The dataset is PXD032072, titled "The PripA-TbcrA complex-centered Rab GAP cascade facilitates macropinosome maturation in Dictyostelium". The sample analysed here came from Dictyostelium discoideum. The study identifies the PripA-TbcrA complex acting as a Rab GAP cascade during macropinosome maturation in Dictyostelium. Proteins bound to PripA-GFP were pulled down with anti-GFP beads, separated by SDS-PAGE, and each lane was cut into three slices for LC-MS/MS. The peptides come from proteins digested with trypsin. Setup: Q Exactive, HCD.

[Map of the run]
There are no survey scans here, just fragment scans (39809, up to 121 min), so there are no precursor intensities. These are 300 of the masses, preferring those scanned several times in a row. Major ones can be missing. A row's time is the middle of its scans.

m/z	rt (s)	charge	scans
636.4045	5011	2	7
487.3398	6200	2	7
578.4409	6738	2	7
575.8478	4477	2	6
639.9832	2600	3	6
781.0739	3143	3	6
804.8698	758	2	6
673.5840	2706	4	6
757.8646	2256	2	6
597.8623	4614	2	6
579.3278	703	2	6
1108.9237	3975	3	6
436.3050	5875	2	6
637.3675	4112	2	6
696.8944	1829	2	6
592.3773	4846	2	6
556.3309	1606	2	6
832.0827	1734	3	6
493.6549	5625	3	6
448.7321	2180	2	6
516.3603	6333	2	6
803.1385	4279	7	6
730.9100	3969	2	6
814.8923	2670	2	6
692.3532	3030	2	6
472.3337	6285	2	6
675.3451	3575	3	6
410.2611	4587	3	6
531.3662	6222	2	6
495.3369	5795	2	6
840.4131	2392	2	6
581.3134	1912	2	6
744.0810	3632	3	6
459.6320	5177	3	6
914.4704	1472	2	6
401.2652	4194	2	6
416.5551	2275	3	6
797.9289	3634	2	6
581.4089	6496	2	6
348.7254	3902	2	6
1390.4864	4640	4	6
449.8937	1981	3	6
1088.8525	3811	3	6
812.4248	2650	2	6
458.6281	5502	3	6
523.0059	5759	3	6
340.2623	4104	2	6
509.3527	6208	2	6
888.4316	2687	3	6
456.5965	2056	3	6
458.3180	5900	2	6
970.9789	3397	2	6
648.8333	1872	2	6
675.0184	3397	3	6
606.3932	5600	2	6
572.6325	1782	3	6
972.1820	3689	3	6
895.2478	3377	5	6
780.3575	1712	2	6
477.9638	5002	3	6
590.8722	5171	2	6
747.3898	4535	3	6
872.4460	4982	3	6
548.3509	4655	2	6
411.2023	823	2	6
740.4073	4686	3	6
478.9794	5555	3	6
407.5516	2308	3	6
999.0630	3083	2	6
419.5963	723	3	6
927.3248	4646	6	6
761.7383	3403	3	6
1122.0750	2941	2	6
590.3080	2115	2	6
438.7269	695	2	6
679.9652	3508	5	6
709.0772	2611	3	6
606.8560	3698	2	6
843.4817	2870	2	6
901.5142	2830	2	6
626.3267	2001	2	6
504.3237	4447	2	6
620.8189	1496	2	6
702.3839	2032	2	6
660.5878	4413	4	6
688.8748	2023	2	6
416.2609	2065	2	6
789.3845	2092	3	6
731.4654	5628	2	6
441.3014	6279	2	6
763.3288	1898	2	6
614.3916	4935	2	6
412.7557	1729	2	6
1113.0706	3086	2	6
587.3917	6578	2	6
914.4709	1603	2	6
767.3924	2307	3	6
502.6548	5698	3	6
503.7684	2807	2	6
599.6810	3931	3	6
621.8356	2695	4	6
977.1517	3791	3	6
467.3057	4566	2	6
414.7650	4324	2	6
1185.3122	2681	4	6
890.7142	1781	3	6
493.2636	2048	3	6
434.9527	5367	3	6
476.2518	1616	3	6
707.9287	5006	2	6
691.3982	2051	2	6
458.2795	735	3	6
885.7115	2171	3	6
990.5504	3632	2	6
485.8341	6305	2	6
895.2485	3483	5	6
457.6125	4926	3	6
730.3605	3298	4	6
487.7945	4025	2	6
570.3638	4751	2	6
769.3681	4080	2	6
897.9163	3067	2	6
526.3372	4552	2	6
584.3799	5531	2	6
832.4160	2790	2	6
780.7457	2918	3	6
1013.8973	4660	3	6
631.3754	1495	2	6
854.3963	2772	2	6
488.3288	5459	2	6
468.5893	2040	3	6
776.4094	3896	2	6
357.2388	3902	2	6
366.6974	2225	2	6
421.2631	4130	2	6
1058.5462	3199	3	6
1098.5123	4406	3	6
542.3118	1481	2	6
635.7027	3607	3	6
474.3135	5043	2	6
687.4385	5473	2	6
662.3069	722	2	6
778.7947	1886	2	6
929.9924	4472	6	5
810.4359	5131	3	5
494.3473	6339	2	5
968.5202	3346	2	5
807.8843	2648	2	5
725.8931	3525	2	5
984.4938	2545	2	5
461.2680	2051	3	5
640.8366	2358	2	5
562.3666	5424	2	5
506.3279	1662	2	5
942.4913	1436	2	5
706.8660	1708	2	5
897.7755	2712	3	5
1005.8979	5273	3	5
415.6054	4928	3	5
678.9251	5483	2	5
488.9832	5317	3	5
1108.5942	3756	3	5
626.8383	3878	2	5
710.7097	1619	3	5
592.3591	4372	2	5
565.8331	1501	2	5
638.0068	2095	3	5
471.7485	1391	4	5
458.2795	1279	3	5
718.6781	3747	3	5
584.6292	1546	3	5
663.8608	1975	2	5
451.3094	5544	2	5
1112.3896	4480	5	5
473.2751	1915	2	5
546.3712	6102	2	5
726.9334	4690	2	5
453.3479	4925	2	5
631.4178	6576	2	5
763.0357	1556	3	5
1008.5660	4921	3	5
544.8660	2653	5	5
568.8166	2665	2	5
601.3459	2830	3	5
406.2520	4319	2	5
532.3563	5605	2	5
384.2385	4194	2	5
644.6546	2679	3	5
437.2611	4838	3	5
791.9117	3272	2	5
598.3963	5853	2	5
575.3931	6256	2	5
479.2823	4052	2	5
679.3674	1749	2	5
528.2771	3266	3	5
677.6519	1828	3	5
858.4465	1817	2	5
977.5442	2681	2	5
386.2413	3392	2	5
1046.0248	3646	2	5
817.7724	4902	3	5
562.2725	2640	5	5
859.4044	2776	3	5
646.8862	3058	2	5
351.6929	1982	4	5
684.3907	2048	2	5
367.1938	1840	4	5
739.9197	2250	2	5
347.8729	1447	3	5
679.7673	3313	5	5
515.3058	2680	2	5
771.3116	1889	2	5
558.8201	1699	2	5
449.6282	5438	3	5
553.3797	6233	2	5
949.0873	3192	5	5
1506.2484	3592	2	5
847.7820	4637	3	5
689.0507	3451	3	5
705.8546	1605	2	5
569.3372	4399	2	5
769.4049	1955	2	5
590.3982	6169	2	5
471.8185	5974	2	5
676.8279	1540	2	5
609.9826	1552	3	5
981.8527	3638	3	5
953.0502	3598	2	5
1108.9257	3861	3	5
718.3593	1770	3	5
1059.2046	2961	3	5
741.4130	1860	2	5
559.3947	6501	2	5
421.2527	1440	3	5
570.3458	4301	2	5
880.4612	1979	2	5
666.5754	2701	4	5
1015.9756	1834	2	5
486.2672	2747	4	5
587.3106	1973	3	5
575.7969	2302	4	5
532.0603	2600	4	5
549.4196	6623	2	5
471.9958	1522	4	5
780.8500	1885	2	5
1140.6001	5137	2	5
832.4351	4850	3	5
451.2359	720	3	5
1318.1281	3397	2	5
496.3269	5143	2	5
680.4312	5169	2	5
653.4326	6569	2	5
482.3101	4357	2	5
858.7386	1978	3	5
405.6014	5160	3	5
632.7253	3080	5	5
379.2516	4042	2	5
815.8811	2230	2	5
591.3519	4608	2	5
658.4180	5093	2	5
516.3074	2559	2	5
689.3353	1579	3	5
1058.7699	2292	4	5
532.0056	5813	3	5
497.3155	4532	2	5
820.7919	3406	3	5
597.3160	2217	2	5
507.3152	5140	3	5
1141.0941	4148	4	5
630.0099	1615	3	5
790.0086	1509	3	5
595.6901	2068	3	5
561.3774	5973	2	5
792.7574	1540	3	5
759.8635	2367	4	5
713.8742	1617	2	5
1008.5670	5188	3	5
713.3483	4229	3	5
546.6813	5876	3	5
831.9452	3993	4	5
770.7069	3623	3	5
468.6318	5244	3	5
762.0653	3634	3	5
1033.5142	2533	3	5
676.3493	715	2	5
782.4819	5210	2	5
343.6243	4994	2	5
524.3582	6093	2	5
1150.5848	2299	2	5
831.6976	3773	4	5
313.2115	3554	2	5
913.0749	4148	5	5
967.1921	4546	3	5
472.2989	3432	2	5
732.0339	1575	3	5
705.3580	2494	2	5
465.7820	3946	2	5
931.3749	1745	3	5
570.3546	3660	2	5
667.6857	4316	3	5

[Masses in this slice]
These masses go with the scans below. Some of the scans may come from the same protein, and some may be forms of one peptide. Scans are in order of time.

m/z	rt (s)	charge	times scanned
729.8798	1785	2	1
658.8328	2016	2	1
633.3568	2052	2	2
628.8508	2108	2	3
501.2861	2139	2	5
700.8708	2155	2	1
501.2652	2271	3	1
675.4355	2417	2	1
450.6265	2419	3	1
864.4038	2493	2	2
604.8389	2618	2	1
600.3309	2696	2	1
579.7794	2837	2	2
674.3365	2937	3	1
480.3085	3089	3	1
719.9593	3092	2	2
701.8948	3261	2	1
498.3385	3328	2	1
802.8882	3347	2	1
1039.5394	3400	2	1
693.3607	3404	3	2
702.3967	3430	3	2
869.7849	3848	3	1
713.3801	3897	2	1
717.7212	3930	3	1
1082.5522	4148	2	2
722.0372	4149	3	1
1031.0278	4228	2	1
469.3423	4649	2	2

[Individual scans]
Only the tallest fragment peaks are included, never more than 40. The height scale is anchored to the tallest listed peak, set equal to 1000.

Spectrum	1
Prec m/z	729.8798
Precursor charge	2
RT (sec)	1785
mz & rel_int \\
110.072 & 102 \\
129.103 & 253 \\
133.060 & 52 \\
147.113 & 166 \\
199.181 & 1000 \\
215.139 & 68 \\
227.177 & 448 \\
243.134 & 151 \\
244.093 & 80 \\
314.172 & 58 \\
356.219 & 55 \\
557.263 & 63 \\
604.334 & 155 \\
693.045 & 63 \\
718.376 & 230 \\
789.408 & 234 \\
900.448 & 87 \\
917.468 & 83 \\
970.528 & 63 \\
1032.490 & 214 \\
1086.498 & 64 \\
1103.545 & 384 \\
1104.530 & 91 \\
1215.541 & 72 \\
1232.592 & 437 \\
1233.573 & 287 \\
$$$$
Shortlist:
1. IIEADQANTNELK (prob. 99%)
From: Uncharacterized protein (DDB_G0268044, Q55FM2)
Annotation: {"y(1)-H2O": 129.103, "y(1)": 147.113, "a(2)": 199.181, "int(IE-CO)": 215.139, "b(2)": 227.177, "int(IE)": 243.134, "int(DQ)": 244.093, "int(IEA)": 314.172, "b(3)": 356.219, "y(5)": 604.334, "y(6)": 718.376, "y(7)": 789.408, "y(8)-NH3": 900.448, "y(8)": 917.468, "y(9)": 1032.490, "y(10)-NH3": 1086.498, "y(10)": 1103.545, "y(11)-NH3": 1215.541, "y(11)": 1232.592}

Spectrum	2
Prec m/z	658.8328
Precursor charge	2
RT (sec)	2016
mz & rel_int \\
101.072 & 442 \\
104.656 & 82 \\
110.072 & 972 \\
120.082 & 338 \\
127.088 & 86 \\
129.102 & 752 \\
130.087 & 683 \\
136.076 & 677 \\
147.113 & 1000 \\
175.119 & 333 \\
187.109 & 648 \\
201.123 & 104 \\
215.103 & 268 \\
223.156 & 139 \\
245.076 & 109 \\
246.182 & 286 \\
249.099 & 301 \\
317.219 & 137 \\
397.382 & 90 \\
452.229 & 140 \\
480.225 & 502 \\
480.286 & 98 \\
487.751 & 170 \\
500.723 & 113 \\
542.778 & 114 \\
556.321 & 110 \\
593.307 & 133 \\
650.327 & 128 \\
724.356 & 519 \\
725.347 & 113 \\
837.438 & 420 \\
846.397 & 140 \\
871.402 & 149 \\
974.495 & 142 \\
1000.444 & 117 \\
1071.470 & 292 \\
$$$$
Shortlist:
1. DVQHIYDEAVK (prob. 99%)
From: 4-hydroxyphenylpyruvate dioxygenase (hpd, Q76NV5)
Annotation: {"imm. Q": 101.072, "imm. H": 110.072, "y(1)-H2O": 129.102, "y(1)-NH3": 130.087, "imm. Y": 136.076, "y(1)": 147.113, "a(2)": 187.109, "b(2)": 215.103, "int(DE)": 245.076, "y(2)": 246.182, "y(3)": 317.219, "a(4)": 452.229, "b(4)": 480.225, "y(8)++": 487.751, "b(8)++": 500.723, "y(9)-H2O++": 542.778, "b(5)": 593.307, "y(6)": 724.356, "y(7)": 837.438, "b(7)": 871.402, "y(8)": 974.495, "b(8)": 1000.444, "b(9)": 1071.470}

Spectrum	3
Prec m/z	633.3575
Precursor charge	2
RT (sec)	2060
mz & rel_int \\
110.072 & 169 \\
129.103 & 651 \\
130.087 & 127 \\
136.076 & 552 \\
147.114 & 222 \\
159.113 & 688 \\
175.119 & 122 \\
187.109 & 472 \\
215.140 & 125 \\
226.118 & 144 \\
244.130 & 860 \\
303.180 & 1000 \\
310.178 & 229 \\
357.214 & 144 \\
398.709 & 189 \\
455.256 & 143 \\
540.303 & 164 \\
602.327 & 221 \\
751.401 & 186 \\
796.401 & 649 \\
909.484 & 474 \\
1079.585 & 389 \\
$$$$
Shortlist:
1. SVGLIGHALDQR (prob. 99%)
From: Probable ATP-citrate synthase (acly, Q54YA0)
Annotation: {"imm. H": 110.072, "a(2)": 159.113, "y(1)": 175.119, "b(2)": 187.109, "b(3)-H2O": 226.118, "b(3)": 244.130, "y(2)": 303.180, "b(4)": 357.214, "y(7)++": 398.709, "y(8)++": 455.256, "y(10)++": 540.303, "y(5)": 602.327, "y(7)": 796.401, "y(8)": 909.484, "y(10)": 1079.585}

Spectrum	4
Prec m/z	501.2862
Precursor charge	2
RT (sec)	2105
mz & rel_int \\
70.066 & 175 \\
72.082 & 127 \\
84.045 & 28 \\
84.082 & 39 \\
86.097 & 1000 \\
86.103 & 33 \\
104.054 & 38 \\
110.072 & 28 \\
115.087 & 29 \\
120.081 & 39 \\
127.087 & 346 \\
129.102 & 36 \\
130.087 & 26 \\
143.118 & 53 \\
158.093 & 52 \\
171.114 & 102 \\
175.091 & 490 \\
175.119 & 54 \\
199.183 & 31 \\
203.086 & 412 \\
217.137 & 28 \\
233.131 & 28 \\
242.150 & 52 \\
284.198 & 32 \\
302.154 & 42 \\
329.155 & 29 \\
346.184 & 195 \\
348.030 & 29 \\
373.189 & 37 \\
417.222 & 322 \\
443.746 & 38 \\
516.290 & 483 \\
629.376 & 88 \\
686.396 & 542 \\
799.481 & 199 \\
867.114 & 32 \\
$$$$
Shortlist:
1. AMIGIVAGGGR (prob. 99%)
From: Large ribosomal subunit protein uL2 (rpl8, P13023)
Annotation: {"imm. V": 72.082, "imm. L/I": 86.097, "imm. M": 104.054, "int(IG-CO)": 143.118, "y(1)-NH3": 158.093, "int(IG)": 171.114, "a(2)": 175.091, "y(1)": 175.119, "b(2)": 203.086, "int(IGI)": 284.198, "int(MIG)": 302.154, "y(4)-NH3": 329.155, "y(4)": 346.184, "b(4)": 373.189, "y(5)": 417.222, "y(6)": 516.290, "y(7)": 629.376, "y(8)": 686.396, "y(9)": 799.481}

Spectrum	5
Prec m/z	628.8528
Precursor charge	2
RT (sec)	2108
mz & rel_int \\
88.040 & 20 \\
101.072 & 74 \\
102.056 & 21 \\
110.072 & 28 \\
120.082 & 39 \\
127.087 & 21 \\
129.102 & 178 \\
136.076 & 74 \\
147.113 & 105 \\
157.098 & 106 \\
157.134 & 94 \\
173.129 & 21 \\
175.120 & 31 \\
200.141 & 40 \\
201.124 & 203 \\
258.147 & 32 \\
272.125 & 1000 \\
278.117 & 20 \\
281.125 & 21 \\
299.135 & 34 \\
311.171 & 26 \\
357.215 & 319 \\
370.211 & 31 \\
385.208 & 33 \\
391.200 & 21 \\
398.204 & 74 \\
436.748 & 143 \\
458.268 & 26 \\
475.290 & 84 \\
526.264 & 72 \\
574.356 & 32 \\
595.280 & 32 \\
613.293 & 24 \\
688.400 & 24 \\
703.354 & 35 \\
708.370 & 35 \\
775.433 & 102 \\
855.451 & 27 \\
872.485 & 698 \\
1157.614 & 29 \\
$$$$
Shortlist:
1. VGDIPSNVQSIK (prob. 99%)
From: FNIP repeat-containing protein (DDB_G0268570, Q55FG4)
Annotation: {"imm. D": 88.040, "imm. Q": 101.072, "a(2)": 129.102, "y(1)": 147.113, "b(2)": 157.098, "int(SI-CO)": 173.129, "int(SI)": 201.124, "b(3)": 272.125, "int(PSN-H2O)": 281.125, "int(PSN)": 299.135, "a(4)": 357.215, "b(4)": 385.208, "int(PSNV)": 398.204, "y(8)++": 436.748, "y(4)-NH3": 458.268, "y(4)": 475.290, "int(PSNVQ)": 526.264, "y(5)": 574.356, "int(PSNVQS)": 613.293, "y(6)": 688.400, "y(7)": 775.433, "y(8)-NH3": 855.451, "y(8)": 872.485, "y(11)": 1157.614}

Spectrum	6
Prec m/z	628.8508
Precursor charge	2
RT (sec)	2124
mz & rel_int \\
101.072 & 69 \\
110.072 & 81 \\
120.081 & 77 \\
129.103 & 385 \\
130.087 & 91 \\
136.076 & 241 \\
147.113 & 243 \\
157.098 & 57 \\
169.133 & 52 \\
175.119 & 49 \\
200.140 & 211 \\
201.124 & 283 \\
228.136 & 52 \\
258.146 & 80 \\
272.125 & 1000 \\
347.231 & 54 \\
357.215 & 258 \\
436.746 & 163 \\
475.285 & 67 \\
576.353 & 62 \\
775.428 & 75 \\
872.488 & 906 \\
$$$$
Same precursor as scan 5 and at about the same time. Recurring here: scan 5's b(2), b(3), y(1), y(4), y(7), y(8) and y(8)++.
Shortlist:
1. VGDIPSNVQSIK (prob. 99%)
From: FNIP repeat-containing protein (DDB_G0268570, Q55FG4)
Annotation: {"imm. Q": 101.072, "a(2)": 129.103, "y(1)-NH3": 130.087, "y(1)": 147.113, "b(2)": 157.098, "int(VQ-CO)": 200.140, "int(SI)": 201.124, "int(VQ)": 228.136, "b(3)": 272.125, "y(3)": 347.231, "y(8)++": 436.746, "y(4)": 475.285, "y(7)": 775.428, "y(8)": 872.488}

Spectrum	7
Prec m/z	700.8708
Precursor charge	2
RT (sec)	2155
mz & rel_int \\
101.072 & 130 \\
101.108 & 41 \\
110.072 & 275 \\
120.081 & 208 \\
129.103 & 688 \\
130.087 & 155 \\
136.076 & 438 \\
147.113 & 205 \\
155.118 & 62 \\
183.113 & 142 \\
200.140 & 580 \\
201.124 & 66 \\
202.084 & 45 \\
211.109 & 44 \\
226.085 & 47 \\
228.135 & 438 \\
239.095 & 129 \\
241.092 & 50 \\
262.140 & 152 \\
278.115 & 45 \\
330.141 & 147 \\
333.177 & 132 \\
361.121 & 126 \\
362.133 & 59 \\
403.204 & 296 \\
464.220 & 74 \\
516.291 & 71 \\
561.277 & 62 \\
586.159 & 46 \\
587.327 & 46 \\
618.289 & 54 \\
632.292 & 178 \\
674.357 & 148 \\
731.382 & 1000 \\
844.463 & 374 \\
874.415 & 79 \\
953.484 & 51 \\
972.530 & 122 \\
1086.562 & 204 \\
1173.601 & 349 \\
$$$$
Shortlist:
1. NLSNQIGSAIGNRG (prob. 99%)
From: F-actin-capping protein subunit beta (acpA, P13021)
Annotation: {"imm. Q": 101.072, "int(LS-H2O)": 183.113, "a(2)": 200.140, "int(LS)": 201.124, "int(SN)": 202.084, "b(2)-NH3": 211.109, "b(2)": 228.135, "int(SNQ)": 330.141, "y(4)": 403.204, "y(5)": 516.291, "y(6)": 587.327, "y(7)": 674.357, "y(8)": 731.382, "y(9)": 844.463, "y(10)": 972.530, "y(11)": 1086.562, "y(12)": 1173.601}

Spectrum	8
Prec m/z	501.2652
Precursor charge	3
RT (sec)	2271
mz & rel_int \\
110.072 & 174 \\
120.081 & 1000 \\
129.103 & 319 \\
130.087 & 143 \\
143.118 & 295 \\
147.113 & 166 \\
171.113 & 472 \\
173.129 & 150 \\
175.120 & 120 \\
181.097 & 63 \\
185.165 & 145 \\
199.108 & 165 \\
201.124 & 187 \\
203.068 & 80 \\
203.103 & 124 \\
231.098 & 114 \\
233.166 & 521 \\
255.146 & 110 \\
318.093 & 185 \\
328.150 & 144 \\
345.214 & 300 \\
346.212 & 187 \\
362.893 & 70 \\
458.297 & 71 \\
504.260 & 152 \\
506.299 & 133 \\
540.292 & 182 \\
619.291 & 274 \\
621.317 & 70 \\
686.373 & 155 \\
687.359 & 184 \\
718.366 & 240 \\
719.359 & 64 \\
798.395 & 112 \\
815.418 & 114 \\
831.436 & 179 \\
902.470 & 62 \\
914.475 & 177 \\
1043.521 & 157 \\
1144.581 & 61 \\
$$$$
Shortlist:
1. IFPTEVQFGHAGAK (prob. 90%)
From: Probable ATP-citrate synthase (acly, Q54YA0)
Annotation: {"imm. H": 110.072, "imm. F": 120.081, "y(1)-H2O": 129.103, "y(1)-NH3": 130.087, "y(1)": 147.113, "int(PT-CO)": 171.113, "int(PT-H2O)": 181.097, "int(PT)": 199.108, "y(2)-NH3": 201.124, "int(TE-CO)": 203.103, "int(TE)": 231.098, "a(2)": 233.166, "int(PTE)": 328.150, "y(4)": 346.212, "y(6)": 540.292, "y(12)++": 621.317, "b(6)": 687.359, "b(7)-NH3": 798.395, "b(7)": 815.418, "y(9)": 914.475, "y(10)": 1043.521, "y(11)": 1144.581}

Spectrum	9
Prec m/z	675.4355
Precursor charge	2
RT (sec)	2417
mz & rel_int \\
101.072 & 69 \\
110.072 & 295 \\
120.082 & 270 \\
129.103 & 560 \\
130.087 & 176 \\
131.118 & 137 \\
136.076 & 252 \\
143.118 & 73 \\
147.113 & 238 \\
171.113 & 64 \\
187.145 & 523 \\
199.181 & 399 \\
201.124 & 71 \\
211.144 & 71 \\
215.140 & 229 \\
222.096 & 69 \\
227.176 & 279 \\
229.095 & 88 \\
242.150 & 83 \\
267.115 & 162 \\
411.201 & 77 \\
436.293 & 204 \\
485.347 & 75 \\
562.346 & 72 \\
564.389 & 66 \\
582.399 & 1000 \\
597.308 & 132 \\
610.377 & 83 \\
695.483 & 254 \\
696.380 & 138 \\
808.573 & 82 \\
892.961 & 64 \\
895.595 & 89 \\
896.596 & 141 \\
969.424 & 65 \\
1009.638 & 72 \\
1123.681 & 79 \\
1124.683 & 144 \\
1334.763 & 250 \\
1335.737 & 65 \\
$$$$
Shortlist:
1. ILNNSILPPLKK (prob. 99%)
From: FNIP repeat-containing protein (DDB_G0268570, Q55FG4)
Annotation: {"y(1)-H2O": 129.103, "y(1)-NH3": 130.087, "y(1)": 147.113, "a(2)": 199.181, "b(2)": 227.176, "int(PPLK)": 436.293, "y(4)": 485.347, "y(10)++": 562.346, "y(5)": 582.399, "y(11)-NH3++": 610.377, "y(6)": 695.483, "y(7)": 808.573, "y(8)": 895.595, "y(9)": 1009.638, "y(10)": 1123.681}

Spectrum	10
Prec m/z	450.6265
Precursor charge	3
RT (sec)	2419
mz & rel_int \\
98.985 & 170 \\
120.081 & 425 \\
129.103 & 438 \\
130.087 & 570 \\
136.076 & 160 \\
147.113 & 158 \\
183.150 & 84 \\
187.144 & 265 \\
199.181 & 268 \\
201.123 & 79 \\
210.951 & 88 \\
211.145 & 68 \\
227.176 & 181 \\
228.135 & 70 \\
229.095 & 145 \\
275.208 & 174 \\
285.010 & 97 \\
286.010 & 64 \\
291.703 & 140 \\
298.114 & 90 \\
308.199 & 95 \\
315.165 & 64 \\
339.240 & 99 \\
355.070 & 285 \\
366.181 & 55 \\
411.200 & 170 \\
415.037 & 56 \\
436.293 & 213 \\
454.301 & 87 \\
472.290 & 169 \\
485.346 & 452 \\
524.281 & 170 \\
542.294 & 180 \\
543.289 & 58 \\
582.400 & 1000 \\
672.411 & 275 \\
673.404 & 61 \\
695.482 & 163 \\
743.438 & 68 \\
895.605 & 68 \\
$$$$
The same neutral mass as scan 9, at another charge and at about the same time. The peaks in common include that scan's b(2), y(1), y(4), y(5), y(6) and y(8).
Shortlist:
1. ILNNSILPPLKK (prob. 99%)
From: FNIP repeat-containing protein (DDB_G0268570, Q55FG4)
Annotation: {"y(1)-H2O": 129.103, "y(1)-NH3": 130.087, "y(1)": 147.113, "int(LP-CO)": 183.150, "a(2)": 199.181, "int(SI)": 201.123, "int(LP)": 211.145, "b(2)": 227.176, "int(LN)": 228.135, "int(NN)": 229.095, "y(2)": 275.208, "y(5)++": 291.703, "int(LPP)": 308.199, "int(NSI)": 315.165, "int(PLK)": 339.240, "int(PPLK)": 436.293, "y(4)": 485.346, "b(5)-H2O": 524.281, "b(5)": 542.294, "y(5)": 582.400, "y(6)": 695.482, "y(8)": 895.605}

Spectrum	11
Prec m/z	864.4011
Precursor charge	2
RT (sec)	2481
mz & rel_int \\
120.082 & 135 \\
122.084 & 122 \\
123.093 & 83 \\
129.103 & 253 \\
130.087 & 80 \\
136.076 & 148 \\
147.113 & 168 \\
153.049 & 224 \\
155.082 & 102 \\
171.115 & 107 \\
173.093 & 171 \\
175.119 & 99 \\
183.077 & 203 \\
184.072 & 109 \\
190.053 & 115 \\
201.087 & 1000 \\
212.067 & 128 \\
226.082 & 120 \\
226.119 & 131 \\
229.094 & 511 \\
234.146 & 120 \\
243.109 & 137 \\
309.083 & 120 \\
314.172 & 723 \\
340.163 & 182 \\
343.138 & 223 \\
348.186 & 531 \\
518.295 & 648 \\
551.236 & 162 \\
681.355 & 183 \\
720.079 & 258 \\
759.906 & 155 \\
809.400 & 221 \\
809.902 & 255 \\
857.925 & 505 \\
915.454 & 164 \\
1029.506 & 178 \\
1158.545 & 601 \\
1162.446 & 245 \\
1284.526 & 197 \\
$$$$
Shortlist:
1. NNNNIENSFYGLNSK (prob. 90%)
From: FNIP repeat-containing protein (DDB_G0268570, Q55FG4)
Annotation: {"imm. F": 120.082, "y(1)-H2O": 129.103, "y(1)-NH3": 130.087, "imm. Y": 136.076, "y(1)": 147.113, "b(2)-NH3": 212.067, "b(2)": 229.094, "y(2)": 234.146, "b(3)": 343.138, "y(3)": 348.186, "y(5)": 518.295, "y(6)": 681.355, "y(8)": 915.454, "y(9)": 1029.506, "y(10)": 1158.545}

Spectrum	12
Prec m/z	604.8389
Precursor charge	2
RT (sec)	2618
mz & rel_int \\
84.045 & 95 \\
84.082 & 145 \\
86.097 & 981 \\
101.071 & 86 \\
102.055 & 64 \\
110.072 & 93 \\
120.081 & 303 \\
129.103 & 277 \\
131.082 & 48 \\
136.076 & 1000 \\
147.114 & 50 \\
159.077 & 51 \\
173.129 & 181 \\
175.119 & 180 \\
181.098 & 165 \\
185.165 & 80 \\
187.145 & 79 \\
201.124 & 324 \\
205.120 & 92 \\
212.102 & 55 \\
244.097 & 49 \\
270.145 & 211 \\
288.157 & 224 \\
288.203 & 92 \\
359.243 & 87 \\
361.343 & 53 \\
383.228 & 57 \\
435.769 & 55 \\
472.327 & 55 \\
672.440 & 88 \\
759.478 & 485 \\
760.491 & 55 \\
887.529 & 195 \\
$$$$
Shortlist:
1. SAYQSSLLALR (prob. 99%)
From: Probable ATP-citrate synthase (acly, Q54YA0)
Annotation: {"imm. Q-NH3": 84.045, "imm. L/I": 86.097, "imm. Q": 101.071, "a(2)": 131.082, "imm. Y": 136.076, "b(2)": 159.077, "int(SL-CO)": 173.129, "y(1)": 175.119, "int(SL)": 201.124, "int(SSL-H2O)": 270.145, "int(SSL)": 288.157, "y(2)": 288.203, "y(3)": 359.243, "y(4)": 472.327, "y(6)": 672.440, "y(7)": 759.478, "y(8)": 887.529}

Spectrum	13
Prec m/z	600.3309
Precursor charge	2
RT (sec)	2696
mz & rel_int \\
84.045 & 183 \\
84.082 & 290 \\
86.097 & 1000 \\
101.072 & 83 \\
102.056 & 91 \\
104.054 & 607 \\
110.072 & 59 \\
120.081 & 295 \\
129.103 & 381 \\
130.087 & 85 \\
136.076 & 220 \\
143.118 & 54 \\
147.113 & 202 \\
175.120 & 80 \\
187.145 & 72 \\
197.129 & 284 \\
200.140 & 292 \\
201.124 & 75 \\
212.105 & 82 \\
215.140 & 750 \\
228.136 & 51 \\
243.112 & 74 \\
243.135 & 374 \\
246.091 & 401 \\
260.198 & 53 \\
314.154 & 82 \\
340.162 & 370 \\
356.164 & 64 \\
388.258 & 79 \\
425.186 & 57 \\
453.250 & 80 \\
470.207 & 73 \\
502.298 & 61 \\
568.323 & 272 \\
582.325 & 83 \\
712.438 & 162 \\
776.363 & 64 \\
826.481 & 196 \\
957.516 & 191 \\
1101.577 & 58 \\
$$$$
Shortlist:
1. ELMNLPNQLK (prob. 99%)
From: FNIP repeat-containing protein (DDB_G0268570, Q55FG4)
Annotation: {"imm. E-H2O": 84.045, "imm. K-NH3": 84.082, "imm. L/I": 86.097, "imm. Q": 101.072, "a(1)": 102.056, "imm. M": 104.054, "y(1)-H2O": 129.103, "y(1)-NH3": 130.087, "y(1)": 147.113, "int(NL-CO)": 200.140, "int(PN)": 212.105, "a(2)": 215.140, "int(NL)": 228.136, "int(NQ)": 243.112, "b(2)": 243.135, "int(MN)": 246.091, "y(2)": 260.198, "int(PNQ)": 340.162, "b(3)-H2O": 356.164, "y(3)": 388.258, "int(LPNQ)": 453.250, "b(4)-H2O": 470.207, "y(4)": 502.298, "y(5)-NH3": 582.325, "y(6)": 712.438, "y(7)": 826.481, "y(8)": 957.516}

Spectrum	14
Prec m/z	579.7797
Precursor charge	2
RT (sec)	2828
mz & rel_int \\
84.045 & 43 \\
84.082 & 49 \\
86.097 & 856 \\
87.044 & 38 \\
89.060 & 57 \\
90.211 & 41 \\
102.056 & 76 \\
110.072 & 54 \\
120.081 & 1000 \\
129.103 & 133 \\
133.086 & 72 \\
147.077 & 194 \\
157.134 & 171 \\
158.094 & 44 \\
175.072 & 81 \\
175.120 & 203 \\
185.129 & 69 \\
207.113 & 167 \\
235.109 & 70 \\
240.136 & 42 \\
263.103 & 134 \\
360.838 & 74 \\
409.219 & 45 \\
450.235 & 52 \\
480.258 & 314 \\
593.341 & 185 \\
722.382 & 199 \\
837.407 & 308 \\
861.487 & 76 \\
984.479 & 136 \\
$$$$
Shortlist:
1. SSFDEIASFR (prob. 99%)
From: Ras-like protein rasG (rasG, P15064)
Annotation: {"imm. E-H2O": 84.045, "imm. L/I": 86.097, "imm. E": 102.056, "imm. F": 120.081, "a(2)": 147.077, "int(IA-CO)": 157.134, "y(1)-NH3": 158.094, "b(2)": 175.072, "y(1)": 175.120, "int(IA)": 185.129, "int(SF-CO)": 207.113, "int(SF)": 235.109, "int(FD)": 263.103, "y(3)": 409.219, "y(4)": 480.258, "y(5)": 593.341, "y(6)": 722.382, "y(7)": 837.407, "y(8)": 984.479}

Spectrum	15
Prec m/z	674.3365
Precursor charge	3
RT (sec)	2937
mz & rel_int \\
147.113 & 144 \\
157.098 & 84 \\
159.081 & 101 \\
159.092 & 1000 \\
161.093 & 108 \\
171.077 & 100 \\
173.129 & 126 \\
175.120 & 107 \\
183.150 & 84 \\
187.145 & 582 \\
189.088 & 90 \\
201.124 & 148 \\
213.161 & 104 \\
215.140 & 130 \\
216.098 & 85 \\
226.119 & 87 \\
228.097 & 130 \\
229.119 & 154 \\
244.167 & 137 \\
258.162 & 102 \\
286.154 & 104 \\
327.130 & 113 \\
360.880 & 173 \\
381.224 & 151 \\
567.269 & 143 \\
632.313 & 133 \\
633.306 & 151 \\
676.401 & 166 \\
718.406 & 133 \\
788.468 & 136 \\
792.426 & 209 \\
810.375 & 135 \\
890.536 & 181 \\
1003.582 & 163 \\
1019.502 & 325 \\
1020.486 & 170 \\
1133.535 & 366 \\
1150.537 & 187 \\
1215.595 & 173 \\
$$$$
Shortlist:
1. STGNWVILMDADLSHHPK (prob. 90%)
From: Dolichol-phosphate mannosyltransferase subunit 1 (dpm1, Q54LP3)
Annotation: {"y(1)": 147.113, "imm. W": 159.092, "a(2)": 161.093, "b(2)-H2O": 171.077, "b(2)": 189.088, "b(3)-H2O": 228.097, "y(2)": 244.167, "y(3)": 381.224, "y(11)++": 632.313, "y(6)": 718.406, "y(9)": 1019.502, "y(10)": 1150.537}

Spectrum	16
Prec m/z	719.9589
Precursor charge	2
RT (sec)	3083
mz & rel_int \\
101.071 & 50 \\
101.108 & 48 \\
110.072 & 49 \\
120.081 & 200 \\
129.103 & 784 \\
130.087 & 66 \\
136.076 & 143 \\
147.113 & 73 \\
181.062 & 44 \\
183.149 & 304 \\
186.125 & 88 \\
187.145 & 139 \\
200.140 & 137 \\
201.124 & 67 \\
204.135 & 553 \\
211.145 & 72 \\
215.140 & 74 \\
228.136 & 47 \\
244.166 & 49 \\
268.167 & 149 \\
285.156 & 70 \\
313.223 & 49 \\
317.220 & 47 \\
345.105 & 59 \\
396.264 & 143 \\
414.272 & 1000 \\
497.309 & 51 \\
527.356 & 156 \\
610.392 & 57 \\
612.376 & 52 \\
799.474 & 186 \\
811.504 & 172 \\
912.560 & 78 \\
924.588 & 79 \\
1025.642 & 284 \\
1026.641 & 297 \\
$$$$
Shortlist:
1. KATLTIGNILPIGK (prob. 99%)
From: Large ribosomal subunit protein uL2 (rpl8, P13023)
Annotation: {"a(1)": 101.108, "y(1)-H2O": 129.103, "y(1)-NH3": 130.087, "y(1)": 147.113, "int(LP-CO)": 183.149, "y(2)-H2O": 186.125, "int(TL-CO)": 187.145, "b(2)": 200.140, "y(2)": 204.135, "int(LP)": 211.145, "int(TL)": 215.140, "int(NI)": 228.136, "int(PIG)": 268.167, "int(IGN)": 285.156, "y(3)": 317.220, "b(4)-H2O": 396.264, "b(4)": 414.272, "b(5)-H2O": 497.309, "y(5)": 527.356, "b(6)-H2O": 610.392, "b(8)": 799.474, "y(8)": 811.504, "b(9)": 912.560, "y(9)": 924.588, "b(10)": 1025.642, "b(10) M+1": 1026.641}

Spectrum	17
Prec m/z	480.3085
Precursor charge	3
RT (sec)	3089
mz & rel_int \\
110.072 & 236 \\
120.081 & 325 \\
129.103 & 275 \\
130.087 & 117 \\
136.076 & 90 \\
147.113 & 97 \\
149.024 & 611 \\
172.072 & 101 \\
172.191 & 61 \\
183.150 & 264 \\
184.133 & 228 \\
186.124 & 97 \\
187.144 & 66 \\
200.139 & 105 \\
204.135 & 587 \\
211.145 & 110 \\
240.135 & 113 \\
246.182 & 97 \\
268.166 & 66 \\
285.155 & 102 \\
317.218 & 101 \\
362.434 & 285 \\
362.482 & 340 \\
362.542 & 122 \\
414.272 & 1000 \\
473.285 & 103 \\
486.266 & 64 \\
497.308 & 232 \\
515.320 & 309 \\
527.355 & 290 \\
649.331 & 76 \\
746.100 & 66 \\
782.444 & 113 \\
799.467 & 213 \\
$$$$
Same neutral mass as scan 16, in a different charge state and at about the same time. Shared peaks include scan 16's b(2), b(4), b(8), y(1), y(2), y(3) and y(5).
Shortlist:
1. KATLTIGNILPIGK (prob. 99%)
From: Large ribosomal subunit protein uL2 (rpl8, P13023)
Annotation: {"y(1)-H2O": 129.103, "y(1)-NH3": 130.087, "y(1)": 147.113, "int(GN)": 172.072, "int(LP-CO)": 183.150, "y(2)-H2O": 186.124, "b(2)": 200.139, "y(2)": 204.135, "int(LP)": 211.145, "int(PIG)": 268.166, "int(IGN)": 285.155, "y(3)": 317.218, "b(4)": 414.272, "b(5)-H2O": 497.308, "b(5)": 515.320, "y(5)": 527.355, "b(8)-NH3": 782.444, "b(8)": 799.467}

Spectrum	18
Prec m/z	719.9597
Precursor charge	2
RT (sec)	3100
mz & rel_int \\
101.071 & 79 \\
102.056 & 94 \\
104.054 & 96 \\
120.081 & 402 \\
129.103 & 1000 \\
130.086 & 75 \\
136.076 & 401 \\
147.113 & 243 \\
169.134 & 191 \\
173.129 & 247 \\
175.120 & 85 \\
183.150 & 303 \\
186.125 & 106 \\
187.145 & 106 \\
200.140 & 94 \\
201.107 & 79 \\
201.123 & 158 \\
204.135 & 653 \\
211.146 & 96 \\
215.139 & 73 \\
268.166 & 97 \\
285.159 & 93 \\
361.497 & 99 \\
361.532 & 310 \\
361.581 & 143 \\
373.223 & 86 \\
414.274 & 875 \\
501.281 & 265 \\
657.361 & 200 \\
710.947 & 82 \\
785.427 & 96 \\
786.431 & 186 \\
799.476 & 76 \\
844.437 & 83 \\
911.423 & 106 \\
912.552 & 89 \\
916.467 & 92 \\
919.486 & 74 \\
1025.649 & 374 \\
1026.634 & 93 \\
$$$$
The same neutral mass as scan 17, at another charge and at about the same time. Shared peaks include that scan's b(2), b(4), b(8), y(1) and y(2).
Shortlist:
1. KATLTIGNILPIGK (prob. 99%)
From: Large ribosomal subunit protein uL2 (rpl8, P13023)
Annotation: {"y(1)-H2O": 129.103, "y(1)-NH3": 130.086, "y(1)": 147.113, "y(2)-H2O": 186.125, "b(2)": 200.140, "y(2)": 204.135, "int(PIG)": 268.166, "int(IGN)": 285.159, "b(4)": 414.274, "prec-H2O++": 710.947, "b(8)": 799.476, "b(9)": 912.552, "b(10)": 1025.649}

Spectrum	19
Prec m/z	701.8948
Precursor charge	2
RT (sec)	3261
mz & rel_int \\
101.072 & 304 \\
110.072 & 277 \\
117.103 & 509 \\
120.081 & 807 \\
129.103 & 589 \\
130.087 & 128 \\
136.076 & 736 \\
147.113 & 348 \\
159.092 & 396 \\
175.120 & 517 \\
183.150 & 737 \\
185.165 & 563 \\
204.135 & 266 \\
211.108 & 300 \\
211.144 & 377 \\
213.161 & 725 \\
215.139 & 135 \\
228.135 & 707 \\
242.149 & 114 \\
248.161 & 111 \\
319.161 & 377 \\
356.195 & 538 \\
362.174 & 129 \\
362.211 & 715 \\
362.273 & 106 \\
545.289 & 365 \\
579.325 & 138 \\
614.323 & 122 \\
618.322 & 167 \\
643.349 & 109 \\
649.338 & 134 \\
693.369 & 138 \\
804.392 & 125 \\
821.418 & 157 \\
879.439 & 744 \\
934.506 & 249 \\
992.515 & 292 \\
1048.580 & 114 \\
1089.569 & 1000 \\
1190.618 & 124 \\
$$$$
Shortlist:
1. VLTPINFNTLDR (prob. 99%)
From: Ribosomal protein L15, mitochondrial (mrpl15, Q54PP3)
Annotation: {"imm. F": 120.081, "y(1)": 175.120, "a(2)": 185.165, "b(2)": 213.161, "y(9)++": 545.289, "y(5)": 618.322, "y(11)-H2O++": 643.349, "prec-NH3++": 693.369, "y(7)": 879.439, "y(8)": 992.515, "y(9)": 1089.569, "y(10)": 1190.618}

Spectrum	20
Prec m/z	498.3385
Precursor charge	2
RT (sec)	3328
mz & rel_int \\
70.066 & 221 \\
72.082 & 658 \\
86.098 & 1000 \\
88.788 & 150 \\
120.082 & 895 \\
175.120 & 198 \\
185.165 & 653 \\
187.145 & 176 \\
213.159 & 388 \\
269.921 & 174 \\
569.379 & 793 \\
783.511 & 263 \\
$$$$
Shortlist:
1. VLTLPLAIR (prob. 90%)
From: Membrane insertase YidC/Oxa/ALB C-terminal domain-containing protein (oxaB, Q54UB7)
Annotation: {"imm. P": 70.066, "imm. V": 72.082, "imm. L/I": 86.098, "y(1)": 175.120, "a(2)": 185.165, "b(2)": 213.159, "y(5)": 569.379, "y(7)": 783.511}

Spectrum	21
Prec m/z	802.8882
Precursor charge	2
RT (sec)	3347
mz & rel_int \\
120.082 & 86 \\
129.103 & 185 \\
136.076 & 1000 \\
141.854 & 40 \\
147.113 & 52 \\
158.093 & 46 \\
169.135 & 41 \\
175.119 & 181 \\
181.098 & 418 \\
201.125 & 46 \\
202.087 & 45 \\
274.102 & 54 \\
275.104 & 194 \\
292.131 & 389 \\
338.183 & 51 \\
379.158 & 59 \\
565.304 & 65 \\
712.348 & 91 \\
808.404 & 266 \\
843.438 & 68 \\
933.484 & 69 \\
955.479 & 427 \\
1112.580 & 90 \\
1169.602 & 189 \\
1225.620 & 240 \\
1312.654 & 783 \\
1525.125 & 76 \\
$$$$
Shortlist:
1. YQSGGGVFGWNLYR picked at isotope +1 (prob. 99%)
From: Dolichol-phosphate mannosyltransferase subunit 1 (dpm1, Q54LP3)
Annotation: {"imm. F": 120.082, "imm. Y": 136.076, "y(1)-NH3": 158.093, "y(1)": 175.119, "b(2)-NH3": 275.104, "b(2)": 292.131, "y(2)": 338.183, "b(3)": 379.158, "y(4)": 565.304, "y(13)-NH3++": 712.348, "y(6)": 808.404, "y(7)": 955.479, "y(11)": 1225.620, "y(12)": 1312.654}

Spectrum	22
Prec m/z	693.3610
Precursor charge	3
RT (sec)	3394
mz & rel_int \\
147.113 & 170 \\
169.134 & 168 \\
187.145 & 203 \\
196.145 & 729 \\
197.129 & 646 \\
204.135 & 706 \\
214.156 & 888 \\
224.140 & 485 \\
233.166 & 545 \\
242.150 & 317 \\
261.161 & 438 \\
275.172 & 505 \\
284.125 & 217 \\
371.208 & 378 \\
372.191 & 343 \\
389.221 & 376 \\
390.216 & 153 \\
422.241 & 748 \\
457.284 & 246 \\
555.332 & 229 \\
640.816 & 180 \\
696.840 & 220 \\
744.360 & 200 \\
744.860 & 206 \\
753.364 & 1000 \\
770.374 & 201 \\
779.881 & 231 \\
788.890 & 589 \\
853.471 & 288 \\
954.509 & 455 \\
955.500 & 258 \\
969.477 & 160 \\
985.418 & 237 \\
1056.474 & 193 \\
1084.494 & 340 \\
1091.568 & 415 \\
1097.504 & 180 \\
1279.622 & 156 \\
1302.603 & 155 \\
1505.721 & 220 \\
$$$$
Shortlist:
1. QLFIAPEGMHTGQFVFAGK (prob. 99%)
From: Large ribosomal subunit protein uL2 (rpl8, P13023)
Annotation: {"y(1)": 147.113, "y(2)": 204.135, "a(2)": 214.156, "b(2)-H2O": 224.140, "b(2)": 242.150, "y(5)++": 261.161, "y(3)": 275.172, "int(PEG)": 284.125, "b(3)-H2O": 371.208, "b(3)-NH3": 372.191, "b(3)": 389.221, "y(4)": 422.241, "b(5)-H2O": 555.332, "b(13)-H2O++": 696.840, "y(14)-H2O++": 744.360, "y(14)-NH3++": 744.860, "y(14)++": 753.364, "b(14)-H2O++": 770.374, "y(15)-H2O++": 779.881, "y(15)++": 788.890, "y(8)": 853.471, "y(9)": 954.509, "b(9)-H2O": 969.477, "y(10)": 1091.568, "y(12)": 1279.622, "y(14)": 1505.721}

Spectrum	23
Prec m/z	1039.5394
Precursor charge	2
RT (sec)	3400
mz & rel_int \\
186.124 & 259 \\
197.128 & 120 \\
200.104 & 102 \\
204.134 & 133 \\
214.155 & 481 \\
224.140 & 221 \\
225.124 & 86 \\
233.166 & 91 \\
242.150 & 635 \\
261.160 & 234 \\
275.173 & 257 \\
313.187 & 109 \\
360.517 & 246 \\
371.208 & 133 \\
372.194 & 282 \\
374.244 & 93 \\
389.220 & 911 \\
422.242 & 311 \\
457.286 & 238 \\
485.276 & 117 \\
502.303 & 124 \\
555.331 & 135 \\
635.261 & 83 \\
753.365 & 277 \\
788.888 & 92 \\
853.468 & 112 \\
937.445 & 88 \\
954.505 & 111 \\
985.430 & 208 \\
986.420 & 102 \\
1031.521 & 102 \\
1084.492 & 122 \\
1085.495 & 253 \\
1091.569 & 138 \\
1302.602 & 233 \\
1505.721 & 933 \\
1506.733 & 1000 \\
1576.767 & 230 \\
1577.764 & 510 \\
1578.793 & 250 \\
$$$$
The same neutral mass as scan 22, in a different charge state and at about the same time. Shared peaks include that scan's y(3), y(4), y(8), y(9), y(10), y(14), y(14)++ and y(15)++.
Shortlist:
1. QLFIAPEGMHTGQFVFAGK (prob. 99%)
From: Large ribosomal subunit protein uL2 (rpl8, P13023)
Annotation: {"y(2)-H2O": 186.124, "y(2)": 204.134, "a(2)": 214.155, "b(2)-H2O": 224.140, "b(2)-NH3": 225.124, "int(LF-CO)": 233.166, "b(2)": 242.150, "int(LF)": 261.160, "y(3)": 275.173, "b(3)-H2O": 371.208, "b(3)-NH3": 372.194, "int(LFI)": 374.244, "b(3)": 389.220, "y(4)": 422.242, "b(4)-NH3": 485.276, "b(4)": 502.303, "b(5)-H2O": 555.331, "y(14)++": 753.365, "y(15)++": 788.888, "y(8)": 853.468, "y(9)": 954.505, "y(10)": 1091.569, "y(14)": 1505.721, "y(14) M+1": 1506.733, "y(15)": 1576.767}

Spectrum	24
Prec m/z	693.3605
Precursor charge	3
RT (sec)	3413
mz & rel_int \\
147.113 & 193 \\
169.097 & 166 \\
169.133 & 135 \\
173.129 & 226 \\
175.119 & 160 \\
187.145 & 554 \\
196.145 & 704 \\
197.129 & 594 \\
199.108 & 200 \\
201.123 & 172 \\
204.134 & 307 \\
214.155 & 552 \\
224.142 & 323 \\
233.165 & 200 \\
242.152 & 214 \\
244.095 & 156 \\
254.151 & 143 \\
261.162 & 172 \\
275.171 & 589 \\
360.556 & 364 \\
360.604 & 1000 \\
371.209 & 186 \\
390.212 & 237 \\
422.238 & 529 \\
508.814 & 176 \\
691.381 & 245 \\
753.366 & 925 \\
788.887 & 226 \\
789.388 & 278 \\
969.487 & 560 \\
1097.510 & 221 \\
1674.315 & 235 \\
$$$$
Same precursor as scan 22 and at about the same time. Recurring here: scan 22's b(2), y(1), y(2), y(3), y(4), y(5)++, y(14)++ and y(15)++.
Shortlist:
1. QLFIAPEGMHTGQFVFAGK (prob. 90%)
From: Large ribosomal subunit protein uL2 (rpl8, P13023)
Annotation: {"y(1)": 147.113, "int(AP)": 169.097, "y(2)": 204.134, "a(2)": 214.155, "b(2)-H2O": 224.142, "b(2)": 242.152, "y(5)++": 261.162, "y(3)": 275.171, "b(3)-H2O": 371.209, "y(7)-NH3++": 390.212, "y(4)": 422.238, "y(14)++": 753.366, "y(15)++": 788.887, "y(15)++ M+1": 789.388, "b(9)-H2O": 969.487}

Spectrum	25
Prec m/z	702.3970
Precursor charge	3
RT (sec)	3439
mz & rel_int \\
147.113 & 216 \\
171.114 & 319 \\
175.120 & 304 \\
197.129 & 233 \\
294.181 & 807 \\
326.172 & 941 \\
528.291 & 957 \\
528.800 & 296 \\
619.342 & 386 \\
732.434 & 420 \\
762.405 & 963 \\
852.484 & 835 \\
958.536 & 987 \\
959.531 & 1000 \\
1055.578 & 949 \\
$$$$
Shortlist:
1. GLVKPVEEPTPPELPLDFK (prob. 90%)
From: Probable ATP-citrate synthase (acly, Q54YA0)
Annotation: {"y(1)": 147.113, "b(2)": 171.114, "int(PV)": 197.129, "y(2)": 294.181, "int(PVE)": 326.172, "y(9)++": 528.291, "y(5)": 619.342, "y(6)": 732.434, "b(8)": 852.484, "y(8)": 958.536, "y(17)-NH3++": 959.531, "y(9)": 1055.578}

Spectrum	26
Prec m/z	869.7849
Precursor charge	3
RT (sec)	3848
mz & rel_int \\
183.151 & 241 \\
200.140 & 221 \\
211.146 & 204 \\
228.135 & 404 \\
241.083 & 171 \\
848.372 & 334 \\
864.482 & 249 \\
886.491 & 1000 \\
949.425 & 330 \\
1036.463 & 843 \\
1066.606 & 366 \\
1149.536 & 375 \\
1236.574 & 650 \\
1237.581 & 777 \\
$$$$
Shortlist:
1. ESVKSEILPLFQSLSTDEQDSVR (prob. 90%)
From: Protein phosphatase 2A scaffold subunit (pppA, Q54QR9)
Annotation: {"int(LP-CO)": 183.151, "int(LP)": 211.146, "y(7)": 848.372, "b(8)": 886.491, "y(8)": 949.425, "y(9)": 1036.463, "y(10)": 1149.536, "y(11)": 1236.574, "y(11) M+1": 1237.581}

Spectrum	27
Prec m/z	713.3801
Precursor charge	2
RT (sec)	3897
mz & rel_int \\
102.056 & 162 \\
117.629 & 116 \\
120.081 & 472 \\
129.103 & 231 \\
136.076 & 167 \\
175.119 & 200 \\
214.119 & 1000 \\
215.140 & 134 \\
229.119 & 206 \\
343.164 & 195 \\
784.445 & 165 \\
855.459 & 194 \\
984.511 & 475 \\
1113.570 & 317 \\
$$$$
Shortlist:
1. VNVEEAFYSLVR (prob. 99%)
From: Ras-like protein rasG (rasG, P15064)
Annotation: {"imm. E": 102.056, "imm. F": 120.081, "imm. Y": 136.076, "y(1)": 175.119, "b(2)": 214.119, "int(VE)": 229.119, "int(NVE)": 343.164, "y(6)": 784.445, "y(7)": 855.459, "y(8)": 984.511, "y(9)": 1113.570}

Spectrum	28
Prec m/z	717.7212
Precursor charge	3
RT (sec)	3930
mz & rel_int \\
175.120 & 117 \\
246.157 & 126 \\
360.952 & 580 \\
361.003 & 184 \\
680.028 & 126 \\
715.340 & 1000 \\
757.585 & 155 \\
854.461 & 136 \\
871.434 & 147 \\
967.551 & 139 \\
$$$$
Shortlist:
1. EPSIQTVVIIAEGVPENEAR (prob. 90%)
From: Probable ATP-citrate synthase (acly, Q54YA0)
Annotation: {"y(1)": 175.120, "y(2)": 246.157, "y(6)": 715.340, "b(8)": 854.461, "y(8)": 871.434, "b(9)": 967.551}

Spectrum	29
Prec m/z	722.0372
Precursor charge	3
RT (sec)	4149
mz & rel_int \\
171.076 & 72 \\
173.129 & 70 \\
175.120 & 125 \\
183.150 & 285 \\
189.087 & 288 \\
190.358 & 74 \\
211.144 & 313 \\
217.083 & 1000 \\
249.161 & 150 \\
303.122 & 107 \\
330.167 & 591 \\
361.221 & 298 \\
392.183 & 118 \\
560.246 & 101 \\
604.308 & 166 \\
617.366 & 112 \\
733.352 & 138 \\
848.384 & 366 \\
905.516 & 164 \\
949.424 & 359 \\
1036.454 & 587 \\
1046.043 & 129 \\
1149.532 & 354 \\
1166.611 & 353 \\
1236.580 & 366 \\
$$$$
Compared with scan 26, this peptide measures about 443.24 Da lighter. Recurring here: scan 26's y(7), y(8), y(9), y(10) and y(11).
Shortlist:
1. SEILPLFQSLSTDEQDSVR (prob. 99%)
From: Protein phosphatase 2A scaffold subunit (pppA, Q54QR9)
Annotation: {"y(1)": 175.120, "int(LP-CO)": 183.150, "a(2)": 189.087, "int(LP)": 211.144, "b(2)": 217.083, "b(3)": 330.167, "y(3)": 361.221, "y(5)": 604.308, "y(6)": 733.352, "y(7)": 848.384, "y(8)": 949.424, "y(9)": 1036.454, "y(10)": 1149.532, "y(11)": 1236.580}

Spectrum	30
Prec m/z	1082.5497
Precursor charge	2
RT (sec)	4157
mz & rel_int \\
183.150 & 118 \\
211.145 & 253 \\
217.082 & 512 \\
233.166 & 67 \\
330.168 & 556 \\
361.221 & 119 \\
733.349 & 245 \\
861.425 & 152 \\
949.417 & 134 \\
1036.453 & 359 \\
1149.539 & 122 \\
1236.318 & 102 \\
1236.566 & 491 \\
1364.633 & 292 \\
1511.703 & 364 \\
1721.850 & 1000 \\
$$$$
Same neutral mass as scan 29, at another charge and at about the same time. Recurring here: that scan's b(2), b(3), y(3), y(6), y(8), y(9), y(10) and y(11).
Shortlist:
1. SEILPLFQSLSTDEQDSVR (prob. 99%)
From: Protein phosphatase 2A scaffold subunit (pppA, Q54QR9)
Annotation: {"int(LP-CO)": 183.150, "int(LP)": 211.145, "b(2)": 217.082, "b(3)": 330.168, "y(3)": 361.221, "y(6)": 733.349, "y(15)++": 861.425, "y(8)": 949.417, "y(9)": 1036.453, "y(10)": 1149.539, "y(11)": 1236.566, "y(12)": 1364.633, "y(13)": 1511.703, "y(15)": 1721.850}

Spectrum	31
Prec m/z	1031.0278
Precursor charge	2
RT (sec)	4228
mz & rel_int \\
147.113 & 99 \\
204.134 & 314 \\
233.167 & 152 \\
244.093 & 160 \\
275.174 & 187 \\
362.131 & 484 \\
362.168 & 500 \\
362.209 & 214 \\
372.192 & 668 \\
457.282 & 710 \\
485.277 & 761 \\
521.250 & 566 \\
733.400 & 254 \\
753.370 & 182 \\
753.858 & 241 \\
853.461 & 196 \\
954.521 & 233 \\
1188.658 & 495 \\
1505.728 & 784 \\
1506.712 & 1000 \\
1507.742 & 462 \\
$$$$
Against scan 24, this peptide measures about 17.02 Da lighter. The peaks in common include scan 24's y(1), y(2), y(3) and y(14)++.
Shortlist:
1. [Gln->pyro-Glu]-QLFIAPEGMHTGQFVFAGK (prob. 90%)
From: Large ribosomal subunit protein uL2 (rpl8, P13023)
Annotation: {"y(1)": 147.113, "y(2)": 204.134, "y(3)": 275.174, "b(3)": 372.192, "a(4)": 457.282, "b(4)": 485.277, "y(14)++": 753.370, "y(8)": 853.461, "y(9)": 954.521, "y(14)": 1505.728}

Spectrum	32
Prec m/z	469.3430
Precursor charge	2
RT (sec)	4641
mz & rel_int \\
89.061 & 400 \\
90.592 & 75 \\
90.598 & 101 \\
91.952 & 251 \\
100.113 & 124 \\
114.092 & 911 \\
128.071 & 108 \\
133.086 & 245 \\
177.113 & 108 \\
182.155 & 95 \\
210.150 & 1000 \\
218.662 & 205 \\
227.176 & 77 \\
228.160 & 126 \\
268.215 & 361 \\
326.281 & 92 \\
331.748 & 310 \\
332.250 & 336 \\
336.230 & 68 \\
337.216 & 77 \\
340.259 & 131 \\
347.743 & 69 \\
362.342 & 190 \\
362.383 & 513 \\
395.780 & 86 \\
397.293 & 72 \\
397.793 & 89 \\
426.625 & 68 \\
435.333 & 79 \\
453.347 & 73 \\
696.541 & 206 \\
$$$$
Shortlist: no reliable match

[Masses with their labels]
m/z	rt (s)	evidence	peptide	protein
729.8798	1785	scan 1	IIEADQANTNELK	Uncharacterized protein (Q55FM2)
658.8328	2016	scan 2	DVQHIYDEAVK	hpd
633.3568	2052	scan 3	SVGLIGHALDQR	acly
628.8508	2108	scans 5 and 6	VGDIPSNVQSIK	FNIP repeat-containing protein (Q55FG4)
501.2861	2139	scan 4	AMIGIVAGGGR	rpl8
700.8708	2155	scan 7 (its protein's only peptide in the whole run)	NLSNQIGSAIGNRG	acpA (rests on one peptide)
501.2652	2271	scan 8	IFPTEVQFGHAGAK	acly
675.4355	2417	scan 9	ILNNSILPPLKK	FNIP repeat-containing protein (Q55FG4)
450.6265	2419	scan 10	ILNNSILPPLKK	FNIP repeat-containing protein (Q55FG4)
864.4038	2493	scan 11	NNNNIENSFYGLNSK	FNIP repeat-containing protein (Q55FG4)
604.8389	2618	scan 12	SAYQSSLLALR	acly
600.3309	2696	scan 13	ELMNLPNQLK	FNIP repeat-containing protein (Q55FG4)
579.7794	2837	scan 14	SSFDEIASFR	rasG
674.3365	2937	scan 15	STGNWVILMDADLSHHPK	dpm1
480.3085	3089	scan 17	KATLTIGNILPIGK	rpl8
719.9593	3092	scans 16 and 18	KATLTIGNILPIGK	rpl8
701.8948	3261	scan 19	VLTPINFNTLDR	mrpl15
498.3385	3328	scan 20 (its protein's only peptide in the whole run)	VLTLPLAIR	oxaB (rests on one peptide)
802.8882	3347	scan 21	YQSGGGVFGWNLYR picked at isotope +1	dpm1
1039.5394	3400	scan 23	QLFIAPEGMHTGQFVFAGK	rpl8
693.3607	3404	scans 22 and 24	QLFIAPEGMHTGQFVFAGK	rpl8
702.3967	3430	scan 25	GLVKPVEEPTPPELPLDFK	acly
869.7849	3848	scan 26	ESVKSEILPLFQSLSTDEQDSVR	pppA
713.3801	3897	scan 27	VNVEEAFYSLVR	rasG
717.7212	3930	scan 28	EPSIQTVVIIAEGVPENEAR	acly
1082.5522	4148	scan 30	SEILPLFQSLSTDEQDSVR	pppA
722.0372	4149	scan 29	SEILPLFQSLSTDEQDSVR	pppA
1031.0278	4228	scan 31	[Gln->pyro-Glu]-QLFIAPEGMHTGQFVFAGK	rpl8
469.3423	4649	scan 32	not assigned	-

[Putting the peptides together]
- Scans 3, 8, 12, 25 and 28: 5 peptides of Probable ATP-citrate synthase (acly, Q54YA0). These scans cover residues 104-134, 278-291, 335-353 and 593-604 of its 622 residues.
- Scans 4, 16, 17, 18, 22, 23, 24 and 31: 3 peptides of Large ribosomal subunit protein uL2 (rpl8, P13023). These scans cover residues 75-107 and 165-175 of its 255 residues.
- Scans 5, 6, 9, 10, 11 and 13: 4 peptides of FNIP repeat-containing protein (DDB_G0268570, Q55FG4). These scans cover residues 54-68, 263-272, 359-370 and 537-548 of its 636 residues.
- Scans 14 and 27: 2 peptides of Ras-like protein rasG (rasG, P15064). These scans cover residues 88-97 and 151-162 of its 189 residues.
- Scans 15 and 21: 2 peptides of Dolichol-phosphate mannosyltransferase subunit 1 (dpm1, Q54LP3). These scans cover residues 102-119 and 141-154 of its 254 residues.
- Scans 26, 29 and 30: 2 peptides of Protein phosphatase 2A scaffold subunit (pppA, Q54QR9). These scans cover residues 201-223 of its 584 residues.